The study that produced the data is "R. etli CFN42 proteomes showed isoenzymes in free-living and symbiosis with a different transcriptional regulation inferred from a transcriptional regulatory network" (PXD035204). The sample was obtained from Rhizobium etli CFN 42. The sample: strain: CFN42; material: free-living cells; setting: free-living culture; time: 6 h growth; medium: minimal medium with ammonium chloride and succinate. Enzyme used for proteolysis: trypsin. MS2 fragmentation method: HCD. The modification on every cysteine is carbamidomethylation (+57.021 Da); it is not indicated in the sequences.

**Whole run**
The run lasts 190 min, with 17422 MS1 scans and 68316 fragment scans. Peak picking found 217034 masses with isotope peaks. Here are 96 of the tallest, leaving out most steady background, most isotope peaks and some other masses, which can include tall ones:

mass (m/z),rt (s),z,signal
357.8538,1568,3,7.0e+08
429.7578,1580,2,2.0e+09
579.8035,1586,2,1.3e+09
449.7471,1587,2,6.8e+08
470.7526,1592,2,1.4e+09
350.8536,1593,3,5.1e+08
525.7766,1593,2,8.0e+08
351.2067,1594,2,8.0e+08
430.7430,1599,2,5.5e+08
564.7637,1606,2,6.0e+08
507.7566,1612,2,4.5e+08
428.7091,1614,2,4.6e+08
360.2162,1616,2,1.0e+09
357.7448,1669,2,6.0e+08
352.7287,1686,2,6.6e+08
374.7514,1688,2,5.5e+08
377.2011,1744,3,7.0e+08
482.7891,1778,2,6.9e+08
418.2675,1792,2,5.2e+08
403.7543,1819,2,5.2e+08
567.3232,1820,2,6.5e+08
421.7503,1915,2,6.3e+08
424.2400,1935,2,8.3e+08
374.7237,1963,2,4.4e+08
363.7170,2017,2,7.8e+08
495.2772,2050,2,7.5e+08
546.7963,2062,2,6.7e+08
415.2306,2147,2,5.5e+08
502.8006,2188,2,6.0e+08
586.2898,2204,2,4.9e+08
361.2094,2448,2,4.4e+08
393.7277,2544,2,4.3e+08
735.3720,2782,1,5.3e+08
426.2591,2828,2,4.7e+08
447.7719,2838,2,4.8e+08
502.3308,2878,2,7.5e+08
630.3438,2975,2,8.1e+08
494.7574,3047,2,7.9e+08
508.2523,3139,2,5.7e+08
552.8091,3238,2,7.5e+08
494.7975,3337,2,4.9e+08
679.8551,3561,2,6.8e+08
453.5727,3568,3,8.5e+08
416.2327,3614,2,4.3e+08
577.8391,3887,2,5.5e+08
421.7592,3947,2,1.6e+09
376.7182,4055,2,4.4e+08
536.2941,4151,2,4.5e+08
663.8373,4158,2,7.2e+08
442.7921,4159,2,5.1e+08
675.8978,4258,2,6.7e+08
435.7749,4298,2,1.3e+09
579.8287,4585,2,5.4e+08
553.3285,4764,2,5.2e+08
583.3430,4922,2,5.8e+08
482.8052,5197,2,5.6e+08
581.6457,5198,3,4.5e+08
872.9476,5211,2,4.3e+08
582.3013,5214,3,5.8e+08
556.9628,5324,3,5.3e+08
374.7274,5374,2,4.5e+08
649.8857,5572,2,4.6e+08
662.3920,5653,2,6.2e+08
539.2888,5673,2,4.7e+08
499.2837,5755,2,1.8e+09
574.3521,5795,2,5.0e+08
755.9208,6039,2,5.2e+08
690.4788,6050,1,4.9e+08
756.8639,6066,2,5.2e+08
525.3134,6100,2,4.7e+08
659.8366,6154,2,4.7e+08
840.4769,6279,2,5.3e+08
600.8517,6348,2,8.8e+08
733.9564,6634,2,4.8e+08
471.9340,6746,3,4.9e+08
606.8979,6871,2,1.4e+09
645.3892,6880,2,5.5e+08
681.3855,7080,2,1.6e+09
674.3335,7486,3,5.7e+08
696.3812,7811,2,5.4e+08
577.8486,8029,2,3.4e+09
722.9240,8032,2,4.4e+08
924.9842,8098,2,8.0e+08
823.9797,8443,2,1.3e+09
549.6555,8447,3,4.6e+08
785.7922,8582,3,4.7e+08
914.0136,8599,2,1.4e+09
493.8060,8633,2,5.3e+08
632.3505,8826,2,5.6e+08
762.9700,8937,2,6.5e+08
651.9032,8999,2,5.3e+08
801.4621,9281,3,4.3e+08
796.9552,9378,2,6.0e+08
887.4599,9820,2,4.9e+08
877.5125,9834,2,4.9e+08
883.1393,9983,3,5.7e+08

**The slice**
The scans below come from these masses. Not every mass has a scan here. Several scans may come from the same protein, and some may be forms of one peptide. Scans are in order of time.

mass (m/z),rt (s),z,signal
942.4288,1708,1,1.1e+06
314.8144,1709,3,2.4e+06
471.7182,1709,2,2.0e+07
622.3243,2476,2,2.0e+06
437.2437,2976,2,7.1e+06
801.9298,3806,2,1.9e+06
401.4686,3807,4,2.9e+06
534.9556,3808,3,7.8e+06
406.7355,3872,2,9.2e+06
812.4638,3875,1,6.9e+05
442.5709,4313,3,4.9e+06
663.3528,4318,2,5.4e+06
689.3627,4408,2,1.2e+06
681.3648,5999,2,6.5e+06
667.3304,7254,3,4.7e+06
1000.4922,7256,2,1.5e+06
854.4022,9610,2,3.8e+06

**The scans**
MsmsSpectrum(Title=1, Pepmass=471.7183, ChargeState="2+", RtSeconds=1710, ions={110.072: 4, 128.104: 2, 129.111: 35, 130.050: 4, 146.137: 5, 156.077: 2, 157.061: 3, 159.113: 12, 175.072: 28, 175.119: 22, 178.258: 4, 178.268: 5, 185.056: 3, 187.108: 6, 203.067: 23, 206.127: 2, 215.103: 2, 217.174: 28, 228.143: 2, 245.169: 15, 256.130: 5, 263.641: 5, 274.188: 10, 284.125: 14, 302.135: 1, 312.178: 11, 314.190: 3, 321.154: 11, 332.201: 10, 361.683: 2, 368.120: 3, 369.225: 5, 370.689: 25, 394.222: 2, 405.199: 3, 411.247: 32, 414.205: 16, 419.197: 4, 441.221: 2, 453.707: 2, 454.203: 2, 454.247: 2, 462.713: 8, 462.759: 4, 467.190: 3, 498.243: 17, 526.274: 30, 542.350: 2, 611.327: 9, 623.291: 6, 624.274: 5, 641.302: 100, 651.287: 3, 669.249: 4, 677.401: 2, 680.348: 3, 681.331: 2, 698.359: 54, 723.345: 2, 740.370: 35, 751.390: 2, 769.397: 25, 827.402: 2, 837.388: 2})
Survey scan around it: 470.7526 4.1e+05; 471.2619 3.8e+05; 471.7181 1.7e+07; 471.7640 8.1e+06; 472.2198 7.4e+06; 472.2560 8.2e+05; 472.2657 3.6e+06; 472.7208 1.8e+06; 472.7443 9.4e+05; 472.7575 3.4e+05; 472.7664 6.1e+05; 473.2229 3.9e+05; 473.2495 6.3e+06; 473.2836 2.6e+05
Matched peaks: 641.30 = y(5) | 740.37 = y(6) | 411.25 = y(3) | 526.27 = y(4) | 175.07 = a(2) | 370.69 = y(6)++ | 203.07 = b(2) | 175.12 = y(1) | 414.21 = y(7)++ | 284.13 = b(3)-H2O | 159.11 = SV-CO internal | 321.15 = y(5)++ | 274.19 = y(2) | 462.71 = p-H2O++ | 187.11 = SV internal | 623.29 = y(5)-H2O | 624.27 = y(5)-NH3 | 263.64 = y(4)++ | 669.25 = b(6) | 110.07 = imm. H | 185.06 = b(2)-H2O | 405.20 = y(7)-H2O++ | 467.19 = VDDH internal | 368.12 = DDH internal | 215.10 = VD internal | 827.40 = y(7) | 723.35 = y(6)-NH3 | 394.22 = y(3)-NH3 | 361.68 = y(6)-H2O++ | 302.14 = b(3)
Candidates:
#1 DSVDDHVR (confidence 0.99)

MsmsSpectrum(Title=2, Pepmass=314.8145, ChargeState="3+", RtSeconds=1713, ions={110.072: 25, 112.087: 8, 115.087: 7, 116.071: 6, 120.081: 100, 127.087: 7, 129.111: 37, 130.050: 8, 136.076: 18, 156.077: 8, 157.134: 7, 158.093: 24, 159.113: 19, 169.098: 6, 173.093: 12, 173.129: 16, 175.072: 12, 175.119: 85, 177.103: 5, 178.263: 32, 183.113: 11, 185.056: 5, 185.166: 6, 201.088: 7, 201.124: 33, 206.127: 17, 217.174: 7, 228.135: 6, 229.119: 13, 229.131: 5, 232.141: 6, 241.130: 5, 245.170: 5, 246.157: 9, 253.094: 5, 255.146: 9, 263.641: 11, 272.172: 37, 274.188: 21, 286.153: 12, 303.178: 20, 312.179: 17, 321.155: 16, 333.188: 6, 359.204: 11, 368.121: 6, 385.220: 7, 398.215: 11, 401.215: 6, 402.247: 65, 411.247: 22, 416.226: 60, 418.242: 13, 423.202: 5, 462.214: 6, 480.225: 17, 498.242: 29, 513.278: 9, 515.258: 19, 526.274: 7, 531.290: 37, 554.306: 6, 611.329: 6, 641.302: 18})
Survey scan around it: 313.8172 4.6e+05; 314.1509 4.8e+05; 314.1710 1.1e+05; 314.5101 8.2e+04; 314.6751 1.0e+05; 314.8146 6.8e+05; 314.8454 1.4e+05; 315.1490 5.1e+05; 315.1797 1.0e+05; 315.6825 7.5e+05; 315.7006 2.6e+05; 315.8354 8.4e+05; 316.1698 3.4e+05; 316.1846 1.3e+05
Same neutral mass as scan 1, at another charge and at about the same time. Shared peaks include that scan's y(1), y(2), y(3), y(4), y(4)++, y(5) and y(5)++.
Matched peaks: 175.12 = y(1) | 110.07 = imm. H | 158.09 = y(1)-NH3 | 411.25 = y(3) | 274.19 = y(2) | 641.30 = y(5) | 206.13 = y(3)++ | 321.16 = y(5)++ | 175.07 = a(2) | 263.64 = y(4)++ | 112.09 = imm. R-NH3 | 526.27 = y(4) | 368.12 = DDH internal | 185.06 = b(2)-H2O
Candidates:
#1 DSVDDHVR (confidence 0.99)

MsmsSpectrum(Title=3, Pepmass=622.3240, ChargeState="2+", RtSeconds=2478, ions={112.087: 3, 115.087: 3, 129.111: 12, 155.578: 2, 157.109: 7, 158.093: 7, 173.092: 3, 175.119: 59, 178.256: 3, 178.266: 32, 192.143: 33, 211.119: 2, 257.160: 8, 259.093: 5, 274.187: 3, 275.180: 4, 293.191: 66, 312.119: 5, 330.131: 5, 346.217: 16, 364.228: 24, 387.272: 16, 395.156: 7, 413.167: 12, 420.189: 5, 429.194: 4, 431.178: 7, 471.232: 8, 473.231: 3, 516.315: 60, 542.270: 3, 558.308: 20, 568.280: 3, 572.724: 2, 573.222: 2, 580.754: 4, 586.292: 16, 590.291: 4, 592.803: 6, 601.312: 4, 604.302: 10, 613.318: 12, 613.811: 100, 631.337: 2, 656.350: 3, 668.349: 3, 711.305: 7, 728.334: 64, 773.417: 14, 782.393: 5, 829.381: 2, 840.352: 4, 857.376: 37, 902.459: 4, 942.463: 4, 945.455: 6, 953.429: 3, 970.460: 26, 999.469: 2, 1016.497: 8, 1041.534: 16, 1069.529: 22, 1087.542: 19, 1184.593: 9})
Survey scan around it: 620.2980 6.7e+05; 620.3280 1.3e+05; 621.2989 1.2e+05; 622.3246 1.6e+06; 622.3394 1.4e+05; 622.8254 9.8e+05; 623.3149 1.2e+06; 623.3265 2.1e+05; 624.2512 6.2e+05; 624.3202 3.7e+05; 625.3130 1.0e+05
Matched peaks: 613.81 = p-NH3++ | 728.33 = b(7) | 516.32 = y(4) | 175.12 = y(1) | 857.38 = b(8) | 970.46 = b(9) | 1069.53 = b(10) | 1087.54 = y(10) | 387.27 = y(3) | 1041.53 = a(10) | 773.42 = y(7) | 613.32 = p-H2O++ | 471.23 = b(4) | 257.16 = y(2)-NH3 | 1016.50 = y(9) | 711.31 = b(7)-NH3 | 157.11 = y(1)-H2O | 158.09 = y(1)-NH3 | 420.19 = b(8)-H2O++ | 902.46 = y(8) | 840.35 = b(8)-NH3 | 429.19 = b(8)++ | 942.46 = a(9) | 953.43 = b(9)-NH3 | 542.27 = b(5) | 112.09 = imm. R-NH3 | 274.19 = y(2) | 999.47 = y(9)-NH3 | 829.38 = a(8) | 631.34 = y(5) | 211.12 = b(2)-NH3
Candidates:
#1 RANEAADELVR (confidence 0.99)

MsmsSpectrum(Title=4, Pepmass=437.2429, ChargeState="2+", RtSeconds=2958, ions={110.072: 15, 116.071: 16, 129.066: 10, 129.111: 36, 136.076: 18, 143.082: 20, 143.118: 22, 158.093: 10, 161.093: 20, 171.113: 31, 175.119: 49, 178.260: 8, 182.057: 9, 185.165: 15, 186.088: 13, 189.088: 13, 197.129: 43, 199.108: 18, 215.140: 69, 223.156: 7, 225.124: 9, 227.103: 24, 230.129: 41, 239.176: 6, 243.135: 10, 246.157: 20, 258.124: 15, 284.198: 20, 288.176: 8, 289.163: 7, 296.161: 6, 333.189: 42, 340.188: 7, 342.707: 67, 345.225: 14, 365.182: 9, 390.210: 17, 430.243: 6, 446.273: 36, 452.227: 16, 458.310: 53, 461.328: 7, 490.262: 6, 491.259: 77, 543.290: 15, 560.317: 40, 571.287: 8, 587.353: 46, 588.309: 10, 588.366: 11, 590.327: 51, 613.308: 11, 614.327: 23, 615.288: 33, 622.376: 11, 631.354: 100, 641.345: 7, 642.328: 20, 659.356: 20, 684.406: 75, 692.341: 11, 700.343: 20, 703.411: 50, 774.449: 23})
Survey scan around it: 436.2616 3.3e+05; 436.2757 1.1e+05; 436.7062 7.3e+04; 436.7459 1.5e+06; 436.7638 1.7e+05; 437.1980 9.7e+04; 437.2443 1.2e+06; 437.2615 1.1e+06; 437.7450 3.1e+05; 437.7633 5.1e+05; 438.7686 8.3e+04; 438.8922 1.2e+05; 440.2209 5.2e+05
Matched peaks: 631.35 = y(6) | 215.14 = a(2) | 175.12 = y(1) | 333.19 = y(3) | 560.32 = y(5) | 446.27 = y(4) | 614.33 = y(6)-NH3 | 246.16 = y(2) | 543.29 = y(5)-NH3 | 243.14 = b(2) | 158.09 = y(1)-NH3 | 225.12 = b(2)-H2O | 296.16 = b(3)-H2O
Candidates:
#1 EIANLSAR (confidence 0.98)

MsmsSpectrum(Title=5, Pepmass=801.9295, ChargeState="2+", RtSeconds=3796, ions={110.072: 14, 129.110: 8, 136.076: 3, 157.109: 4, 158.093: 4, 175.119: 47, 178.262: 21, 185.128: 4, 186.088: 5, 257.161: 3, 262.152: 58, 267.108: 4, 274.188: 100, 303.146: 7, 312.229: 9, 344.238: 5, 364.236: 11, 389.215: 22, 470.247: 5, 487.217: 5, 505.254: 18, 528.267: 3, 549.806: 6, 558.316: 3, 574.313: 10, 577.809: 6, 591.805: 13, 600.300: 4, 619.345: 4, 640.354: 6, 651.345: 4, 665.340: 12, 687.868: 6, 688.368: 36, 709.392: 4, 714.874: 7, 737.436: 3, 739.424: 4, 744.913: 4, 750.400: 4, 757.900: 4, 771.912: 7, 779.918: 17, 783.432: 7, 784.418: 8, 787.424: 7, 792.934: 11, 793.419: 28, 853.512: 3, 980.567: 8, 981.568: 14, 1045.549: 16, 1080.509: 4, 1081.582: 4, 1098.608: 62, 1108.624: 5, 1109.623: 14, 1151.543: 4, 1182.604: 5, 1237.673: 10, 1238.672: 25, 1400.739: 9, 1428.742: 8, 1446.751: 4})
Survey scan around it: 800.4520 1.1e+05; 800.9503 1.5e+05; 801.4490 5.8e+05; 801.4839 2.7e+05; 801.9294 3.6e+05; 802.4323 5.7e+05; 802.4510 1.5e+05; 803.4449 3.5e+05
Matched peaks: 274.19 = y(2) | 1098.61 = y(9) | 175.12 = y(1) | 793.42 = p-NH3++ | 505.25 = b(4) | 1045.55 = b(9) | 110.07 = imm. H | 591.81 = b(10)++ | 665.34 = b(11)++ | 1237.67 = y(10)-NH3 | 1400.74 = y(11)-NH3 | 1428.74 = b(12) | 714.87 = b(12)++ | 787.42 = y(6) | 549.81 = y(9)++ | 186.09 = b(2) | 1182.60 = b(10) | 158.09 = a(2) | 1081.58 = y(9)-NH3 | 709.39 = y(11)++ | 619.35 = y(10)-NH3++ | 157.11 = y(1)-H2O | 757.90 = y(12)-NH3++ | 257.16 = y(2)-NH3 | 558.32 = y(4) | 136.08 = imm. Y
Candidates:
#1 ANYRPTITQHFVR (confidence 0.99)

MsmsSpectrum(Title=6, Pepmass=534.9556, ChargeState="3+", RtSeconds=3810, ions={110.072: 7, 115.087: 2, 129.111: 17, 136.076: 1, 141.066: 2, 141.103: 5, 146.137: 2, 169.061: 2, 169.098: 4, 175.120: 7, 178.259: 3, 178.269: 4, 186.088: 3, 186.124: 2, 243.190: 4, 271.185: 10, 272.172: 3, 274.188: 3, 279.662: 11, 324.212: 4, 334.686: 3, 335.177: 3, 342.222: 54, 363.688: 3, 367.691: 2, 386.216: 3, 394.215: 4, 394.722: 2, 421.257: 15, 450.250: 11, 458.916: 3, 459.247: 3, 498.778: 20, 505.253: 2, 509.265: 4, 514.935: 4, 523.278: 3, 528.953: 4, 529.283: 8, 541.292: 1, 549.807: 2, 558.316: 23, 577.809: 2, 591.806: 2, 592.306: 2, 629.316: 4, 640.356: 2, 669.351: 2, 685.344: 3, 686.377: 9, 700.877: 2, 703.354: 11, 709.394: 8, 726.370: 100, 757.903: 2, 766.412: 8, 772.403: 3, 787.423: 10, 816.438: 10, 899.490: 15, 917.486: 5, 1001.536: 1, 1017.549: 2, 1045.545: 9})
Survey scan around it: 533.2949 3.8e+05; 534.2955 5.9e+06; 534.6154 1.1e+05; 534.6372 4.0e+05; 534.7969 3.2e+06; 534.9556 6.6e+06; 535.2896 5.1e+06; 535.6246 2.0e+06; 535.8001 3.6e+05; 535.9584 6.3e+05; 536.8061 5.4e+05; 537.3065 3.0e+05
The same neutral mass as scan 5, at another charge and at about the same time. The peaks in common include that scan's b(9), b(10)++, y(1), y(2), y(4), y(6), y(9)++ and y(11)++.
Matched peaks: 558.32 = y(4) | 421.26 = y(3) | 703.35 = b(6) | 279.66 = y(4)++ | 816.44 = b(7) | 787.42 = y(6) | 1045.55 = b(9) | 686.38 = y(5) | 529.28 = p-NH3+++ | 709.39 = y(11)++ | 766.41 = y(12)++ | 110.07 = imm. H | 175.12 = y(1) | 917.49 = b(8) | 394.22 = y(6)++ | 528.95 = p-H2O+++ | 274.19 = y(2) | 186.09 = b(2) | 523.28 = b(9)++ | 459.25 = b(8)++ | 335.18 = y(5)-NH3++ | 685.34 = b(6)-H2O | 669.35 = y(5)-NH3 | 700.88 = y(11)-NH3++ | 549.81 = y(9)++ | 505.25 = b(4) | 169.06 = b(2)-NH3 | 757.90 = y(12)-NH3++ | 1017.55 = a(9) | 592.31 = b(10)++ iso1 | 591.81 = b(10)++ | 136.08 = imm. Y | 541.29 = y(4)-NH3
Candidates:
#1 ANYRPTITQHFVR (confidence 0.99)

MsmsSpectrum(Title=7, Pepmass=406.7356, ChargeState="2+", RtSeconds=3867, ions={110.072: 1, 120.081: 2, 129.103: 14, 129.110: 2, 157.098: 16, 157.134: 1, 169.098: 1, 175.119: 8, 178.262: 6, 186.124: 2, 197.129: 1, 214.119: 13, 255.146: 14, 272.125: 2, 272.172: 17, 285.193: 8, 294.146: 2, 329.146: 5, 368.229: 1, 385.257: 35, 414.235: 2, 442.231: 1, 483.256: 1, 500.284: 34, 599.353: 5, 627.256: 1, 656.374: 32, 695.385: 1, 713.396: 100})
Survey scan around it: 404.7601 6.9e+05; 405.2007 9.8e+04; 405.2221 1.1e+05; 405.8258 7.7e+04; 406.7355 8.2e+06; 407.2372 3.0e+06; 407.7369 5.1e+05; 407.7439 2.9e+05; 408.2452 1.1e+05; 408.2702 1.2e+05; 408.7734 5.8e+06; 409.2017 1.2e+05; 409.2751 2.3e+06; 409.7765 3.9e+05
Matched peaks: 713.40 = y(7) | 385.26 = y(3) | 500.28 = y(4) | 656.37 = y(6) | 272.17 = y(2) | 157.10 = b(2) | 129.10 = a(2) | 255.15 = y(2)-NH3 | 214.12 = b(3) | 175.12 = y(1) | 329.15 = GGVD internal | 599.35 = y(5) | 272.13 = GVD internal | 186.12 = a(3) | 695.39 = y(7)-H2O | 483.26 = y(4)-NH3 | 368.23 = y(3)-NH3
Candidates:
#1 VGGVDIPR (confidence 0.99)

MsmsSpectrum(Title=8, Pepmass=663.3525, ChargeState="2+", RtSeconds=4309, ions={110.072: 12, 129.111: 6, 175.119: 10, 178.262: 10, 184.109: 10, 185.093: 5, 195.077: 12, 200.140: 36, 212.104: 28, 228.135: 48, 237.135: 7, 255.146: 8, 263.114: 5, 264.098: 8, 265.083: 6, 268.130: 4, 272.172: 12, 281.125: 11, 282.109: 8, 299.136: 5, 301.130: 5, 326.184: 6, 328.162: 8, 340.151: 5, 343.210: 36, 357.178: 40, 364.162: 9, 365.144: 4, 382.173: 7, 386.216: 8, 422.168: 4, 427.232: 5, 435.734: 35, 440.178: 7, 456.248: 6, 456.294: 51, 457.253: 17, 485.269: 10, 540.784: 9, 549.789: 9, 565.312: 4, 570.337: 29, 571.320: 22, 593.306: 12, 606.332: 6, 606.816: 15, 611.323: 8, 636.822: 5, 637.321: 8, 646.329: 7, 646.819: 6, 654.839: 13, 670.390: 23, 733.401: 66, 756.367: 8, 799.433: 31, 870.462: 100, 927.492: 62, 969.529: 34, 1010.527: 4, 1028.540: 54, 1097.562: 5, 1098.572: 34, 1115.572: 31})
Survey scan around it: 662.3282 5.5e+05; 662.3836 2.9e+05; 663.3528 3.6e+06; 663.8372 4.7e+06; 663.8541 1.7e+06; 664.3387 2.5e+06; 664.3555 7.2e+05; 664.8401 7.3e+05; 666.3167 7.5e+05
Matched peaks: 870.46 = y(7) | 733.40 = y(6) | 228.14 = b(2) | 357.18 = b(3) | 200.14 = a(2) | 435.73 = y(7)++ | 1098.57 = y(9) | 969.53 = y(8) | 570.34 = y(5) | 457.25 = y(4) | 654.84 = p-NH3++ | 110.07 = imm. H | 593.31 = b(5) | 272.17 = y(2) | 485.27 = y(8)++ | 175.12 = y(1) | 549.79 = y(9)++ | 540.78 = y(9)-H2O++ | 756.37 = b(6) | 386.22 = y(3) | 255.15 = y(2)-NH3 | 237.14 = VH internal | 456.25 = b(4) | 606.33 = y(10)++ | 340.15 = b(3)-NH3 | 301.13 = HY internal | 565.31 = a(5)
Candidates:
#1 NLEVHYLANPR (confidence 0.99)
Likely co-fragmented peptide: NPSTGAEVDIPAR, 2+, precursor 663.84. Ions: 212.10 = b(2) | 299.14 = b(3) | 343.21 = y(3) | 456.29 = y(4) | 571.32 = y(5) | 670.39 = y(6) | 799.43 = y(7) | 927.49 = y(9) | 1028.54 = y(10) | 1115.57 = y(11)

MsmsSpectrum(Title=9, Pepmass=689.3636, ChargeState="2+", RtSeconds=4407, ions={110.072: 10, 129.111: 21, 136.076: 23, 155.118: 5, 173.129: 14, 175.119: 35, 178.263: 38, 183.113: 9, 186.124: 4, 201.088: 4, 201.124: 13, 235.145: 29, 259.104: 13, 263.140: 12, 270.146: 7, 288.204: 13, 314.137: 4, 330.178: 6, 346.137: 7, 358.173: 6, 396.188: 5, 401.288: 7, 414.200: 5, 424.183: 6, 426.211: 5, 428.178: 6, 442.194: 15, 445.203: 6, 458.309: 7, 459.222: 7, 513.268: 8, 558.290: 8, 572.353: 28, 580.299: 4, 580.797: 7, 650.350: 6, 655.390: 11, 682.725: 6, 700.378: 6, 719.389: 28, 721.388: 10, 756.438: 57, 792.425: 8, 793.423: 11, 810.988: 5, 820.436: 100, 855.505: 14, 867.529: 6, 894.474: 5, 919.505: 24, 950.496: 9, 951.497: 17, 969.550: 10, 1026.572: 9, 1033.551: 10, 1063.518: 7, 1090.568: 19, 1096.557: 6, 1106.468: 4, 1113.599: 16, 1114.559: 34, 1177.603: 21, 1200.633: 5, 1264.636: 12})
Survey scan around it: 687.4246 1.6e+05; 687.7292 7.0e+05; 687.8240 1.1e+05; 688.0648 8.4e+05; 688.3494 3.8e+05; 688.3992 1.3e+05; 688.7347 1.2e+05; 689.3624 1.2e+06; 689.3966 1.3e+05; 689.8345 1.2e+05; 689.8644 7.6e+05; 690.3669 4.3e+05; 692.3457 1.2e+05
Matched peaks: 820.44 = y(7) | 756.44 = y(7)-CH4SO | 175.12 = y(1) | 572.35 = y(5) | 719.39 = y(6) | 919.51 = y(8) | 1177.60 = y(11) | 1090.57 = y(10) | 1113.60 = y(11)-CH4SO | 442.19 = b(5)-NH3 | 855.51 = y(8)-CH4SO | 173.13 = a(2) | 288.20 = y(2) | 259.10 = SGN internal | 201.12 = b(2) | 1264.64 = y(12) | 655.39 = y(6)-CH4SO | 969.55 = y(9)-CH4SO | 1033.55 = y(9) | 1026.57 = y(10)-CH4SO | 183.11 = b(2)-H2O | 558.29 = b(6) | 459.22 = b(5) | 346.14 = SSGN internal | 270.15 = b(3)-H2O | 580.80 = y(11)-NH3++ | 401.29 = y(3) | 358.17 = SGNV internal | 1200.63 = y(12)-CH4SO | 580.30 = y(11)-H2O++
Candidates:
#1 LSSGNVTM(+15.99)GNIIR (confidence 0.99)

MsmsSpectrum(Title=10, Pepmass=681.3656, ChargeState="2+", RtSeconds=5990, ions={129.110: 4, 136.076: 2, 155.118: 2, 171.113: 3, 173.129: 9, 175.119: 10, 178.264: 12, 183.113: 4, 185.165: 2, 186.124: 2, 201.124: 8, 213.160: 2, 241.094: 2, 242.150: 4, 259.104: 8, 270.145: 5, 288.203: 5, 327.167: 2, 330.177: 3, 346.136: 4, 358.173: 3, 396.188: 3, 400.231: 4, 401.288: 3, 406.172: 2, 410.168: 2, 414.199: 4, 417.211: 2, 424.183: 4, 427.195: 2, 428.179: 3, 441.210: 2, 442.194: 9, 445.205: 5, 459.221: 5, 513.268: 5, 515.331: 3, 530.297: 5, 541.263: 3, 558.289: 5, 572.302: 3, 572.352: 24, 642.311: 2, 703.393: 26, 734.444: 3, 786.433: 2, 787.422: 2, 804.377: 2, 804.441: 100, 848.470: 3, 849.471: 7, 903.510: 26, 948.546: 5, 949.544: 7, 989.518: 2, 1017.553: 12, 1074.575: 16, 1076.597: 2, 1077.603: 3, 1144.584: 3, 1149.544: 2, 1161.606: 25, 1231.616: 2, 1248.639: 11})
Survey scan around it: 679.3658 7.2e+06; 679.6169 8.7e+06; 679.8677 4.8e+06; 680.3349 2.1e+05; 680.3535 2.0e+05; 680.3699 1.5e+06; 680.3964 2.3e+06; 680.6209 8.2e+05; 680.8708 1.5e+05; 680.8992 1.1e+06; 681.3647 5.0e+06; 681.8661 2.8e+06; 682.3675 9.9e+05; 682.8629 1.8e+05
Compared with scan 9, this peptide measures about 16.00 Da lighter. Shared peaks include scan 9's b(2), b(5), b(6), y(1), y(2), y(3) and y(5). Shifted by that mass: that scan's y(6) to 703.39, y(7) to 804.44, y(8) to 903.51, y(9) to 1017.55, y(10) to 1074.58.
Matched peaks: 804.44 = y(7) | 703.39 = y(6) | 903.51 = y(8) | 1161.61 = y(11) | 572.35 = y(5) | 1074.58 = y(10) | 1017.55 = y(9) | 1248.64 = y(12) | 175.12 = y(1) | 442.19 = b(5)-NH3 | 173.13 = a(2) | 201.12 = b(2) | 259.10 = SGN internal | 288.20 = y(2) | 558.29 = b(6) | 270.15 = b(3)-H2O | 459.22 = b(5) | 530.30 = a(6) | 346.14 = SSGN internal | 183.11 = b(2)-H2O | 358.17 = SGNV internal | 1144.58 = y(11)-NH3 | 541.26 = b(6)-NH3 | 515.33 = y(4) | 401.29 = y(3) | 572.30 = y(11)-H2O++ | 241.09 = SGN-H2O internal | 1231.62 = y(12)-NH3 | 787.42 = y(7)-NH3 | 786.43 = y(7)-H2O | 441.21 = b(5)-H2O | 327.17 = b(4)-H2O | 642.31 = b(7)-NH3
Candidates:
#1 LSSGNVTMGNIIR (confidence 0.99)

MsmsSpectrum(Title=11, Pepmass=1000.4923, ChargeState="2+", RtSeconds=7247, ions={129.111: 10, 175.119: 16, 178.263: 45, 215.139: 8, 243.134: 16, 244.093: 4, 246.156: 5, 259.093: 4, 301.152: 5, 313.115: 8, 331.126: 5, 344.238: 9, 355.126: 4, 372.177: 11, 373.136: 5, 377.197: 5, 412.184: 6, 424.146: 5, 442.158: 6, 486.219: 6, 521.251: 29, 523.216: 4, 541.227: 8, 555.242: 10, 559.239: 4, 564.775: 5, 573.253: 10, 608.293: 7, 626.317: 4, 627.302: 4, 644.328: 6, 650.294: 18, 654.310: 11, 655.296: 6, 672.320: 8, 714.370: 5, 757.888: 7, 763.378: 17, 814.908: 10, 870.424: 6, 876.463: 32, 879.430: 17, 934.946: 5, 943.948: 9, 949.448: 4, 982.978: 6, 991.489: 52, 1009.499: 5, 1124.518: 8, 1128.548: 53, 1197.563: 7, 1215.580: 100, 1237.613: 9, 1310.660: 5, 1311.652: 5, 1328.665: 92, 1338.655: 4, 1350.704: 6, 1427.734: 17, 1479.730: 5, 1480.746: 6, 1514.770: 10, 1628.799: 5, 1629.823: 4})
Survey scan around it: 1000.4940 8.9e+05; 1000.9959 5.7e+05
Matched peaks: 1215.58 = y(11) | 1328.67 = y(12) | 1128.55 = y(10) | 991.49 = y(9) | 876.46 = y(8) | 521.25 = y(5) | 650.29 = y(6) | 879.43 = y(16)++ | 1427.73 = y(13) | 763.38 = y(7) | 243.13 = b(2) | 175.12 = y(1) | 372.18 = b(3) | 654.31 = b(6)-H2O | 814.91 = y(15)++ | 555.24 = b(5)-H2O | 1514.77 = y(14) | 573.25 = b(5) | 943.95 = y(17)++ | 1237.61 = b(11) | 1124.52 = b(10) | 672.32 = b(6) | 215.14 = a(2) | 313.12 = ENS-H2O internal | 757.89 = y(14)++ | 1197.56 = y(11)-H2O | 608.29 = y(11)++ | 1350.70 = b(12) | 870.42 = y(16)-H2O++ | 644.33 = a(6) | 486.22 = b(4) | 655.30 = b(6)-NH3 | 1479.73 = b(13) | 1009.50 = b(9) | 564.78 = y(10)++ | 301.15 = NSV internal | 377.20 = y(3) | 1311.65 = y(12)-H2O iso1 | 373.14 = EEN internal | 246.16 = y(2) | 934.95 = y(17)-H2O++ | 714.37 = y(13)++ | 1310.66 = y(12)-H2O | 331.13 = ENS internal | 1628.80 = y(15) | 259.09 = EE internal | 355.13 = EEN-H2O internal | 244.09 = EN internal
Candidates:
#1 IEENSVLSHDLLEGSMAR (confidence 0.99)

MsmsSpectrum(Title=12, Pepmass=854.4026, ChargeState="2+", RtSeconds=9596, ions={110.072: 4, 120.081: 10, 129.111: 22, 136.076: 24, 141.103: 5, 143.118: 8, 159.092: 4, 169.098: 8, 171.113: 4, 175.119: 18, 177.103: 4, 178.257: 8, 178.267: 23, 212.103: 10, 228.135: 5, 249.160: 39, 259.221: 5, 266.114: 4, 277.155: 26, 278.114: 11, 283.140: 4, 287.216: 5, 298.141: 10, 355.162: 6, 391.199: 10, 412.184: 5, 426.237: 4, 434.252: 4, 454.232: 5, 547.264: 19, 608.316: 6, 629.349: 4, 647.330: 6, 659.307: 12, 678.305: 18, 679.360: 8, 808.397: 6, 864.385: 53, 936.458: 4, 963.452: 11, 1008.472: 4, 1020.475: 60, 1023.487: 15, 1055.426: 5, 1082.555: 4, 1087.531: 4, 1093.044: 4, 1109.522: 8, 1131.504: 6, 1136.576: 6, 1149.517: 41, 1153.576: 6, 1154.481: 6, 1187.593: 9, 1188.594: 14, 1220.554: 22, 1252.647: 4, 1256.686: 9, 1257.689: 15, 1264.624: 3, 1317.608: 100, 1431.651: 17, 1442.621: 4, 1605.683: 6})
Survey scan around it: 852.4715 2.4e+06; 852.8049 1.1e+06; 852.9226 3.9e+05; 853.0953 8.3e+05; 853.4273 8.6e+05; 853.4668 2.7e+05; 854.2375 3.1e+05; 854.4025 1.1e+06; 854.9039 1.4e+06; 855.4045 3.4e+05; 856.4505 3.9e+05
Matched peaks: 1317.61 = y(11) | 1020.48 = y(8) | 864.39 = y(6) | 1149.52 = y(9) | 249.16 = a(2) | 277.16 = b(2) | 136.08 = imm. Y | 1220.55 = y(10) | 547.26 = y(4) | 175.12 = y(1) | 678.31 = y(5) | 1431.65 = y(12) | 659.31 = y(11)++ | 278.11 = YN internal | 963.45 = y(7) | 298.14 = PAE internal | 391.20 = b(3) | 212.10 = NP internal | 169.10 = PA internal | 355.16 = PAEG internal | 1131.50 = y(9)-H2O | 454.23 = PAEGV internal | 412.18 = NPAE internal | 141.10 = PA-CO internal | 283.14 = NPA internal | 159.09 = imm. W
Candidates:
#1 LYNPAEGVWMGWER (confidence 0.99)

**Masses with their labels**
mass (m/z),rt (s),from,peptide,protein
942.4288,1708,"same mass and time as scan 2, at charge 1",DSVDDHVR,ndvB
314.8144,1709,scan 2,DSVDDHVR,ndvB
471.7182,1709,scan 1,DSVDDHVR,ndvB
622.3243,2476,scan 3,RANEAADELVR,ndvB
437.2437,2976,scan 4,EIANLSAR,ndvB
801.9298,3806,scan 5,ANYRPTITQHFVR,ndvB
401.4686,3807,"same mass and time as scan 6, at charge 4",ANYRPTITQHFVR,ndvB
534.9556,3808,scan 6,ANYRPTITQHFVR,ndvB
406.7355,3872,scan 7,VGGVDIPR,ndvB
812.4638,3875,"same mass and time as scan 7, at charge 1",VGGVDIPR,ndvB
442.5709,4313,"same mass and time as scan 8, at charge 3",NLEVHYLANPR,ndvB
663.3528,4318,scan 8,NLEVHYLANPR,ndvB
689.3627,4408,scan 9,LSSGNVTM(+15.99)GNIIR,ndvB
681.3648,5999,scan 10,LSSGNVTMGNIIR,ndvB
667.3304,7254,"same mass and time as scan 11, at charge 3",IEENSVLSHDLLEGSMAR,ndvB
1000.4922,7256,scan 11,IEENSVLSHDLLEGSMAR,ndvB
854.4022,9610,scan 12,LYNPAEGVWMGWER,ndvB

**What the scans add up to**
- Scans 1, 2, 3, 4, 5, 6, 7, 8, 9, 10, 11 and 12: 9 peptides of Beta-1,2-glucan production associated transmembrane protein (ndvB, Q2K345). These scans cover residues 109-116, 186-196, 263-275, 374-386, 484-502, 534-541, 558-571 and 715-732 of its 2825 residues.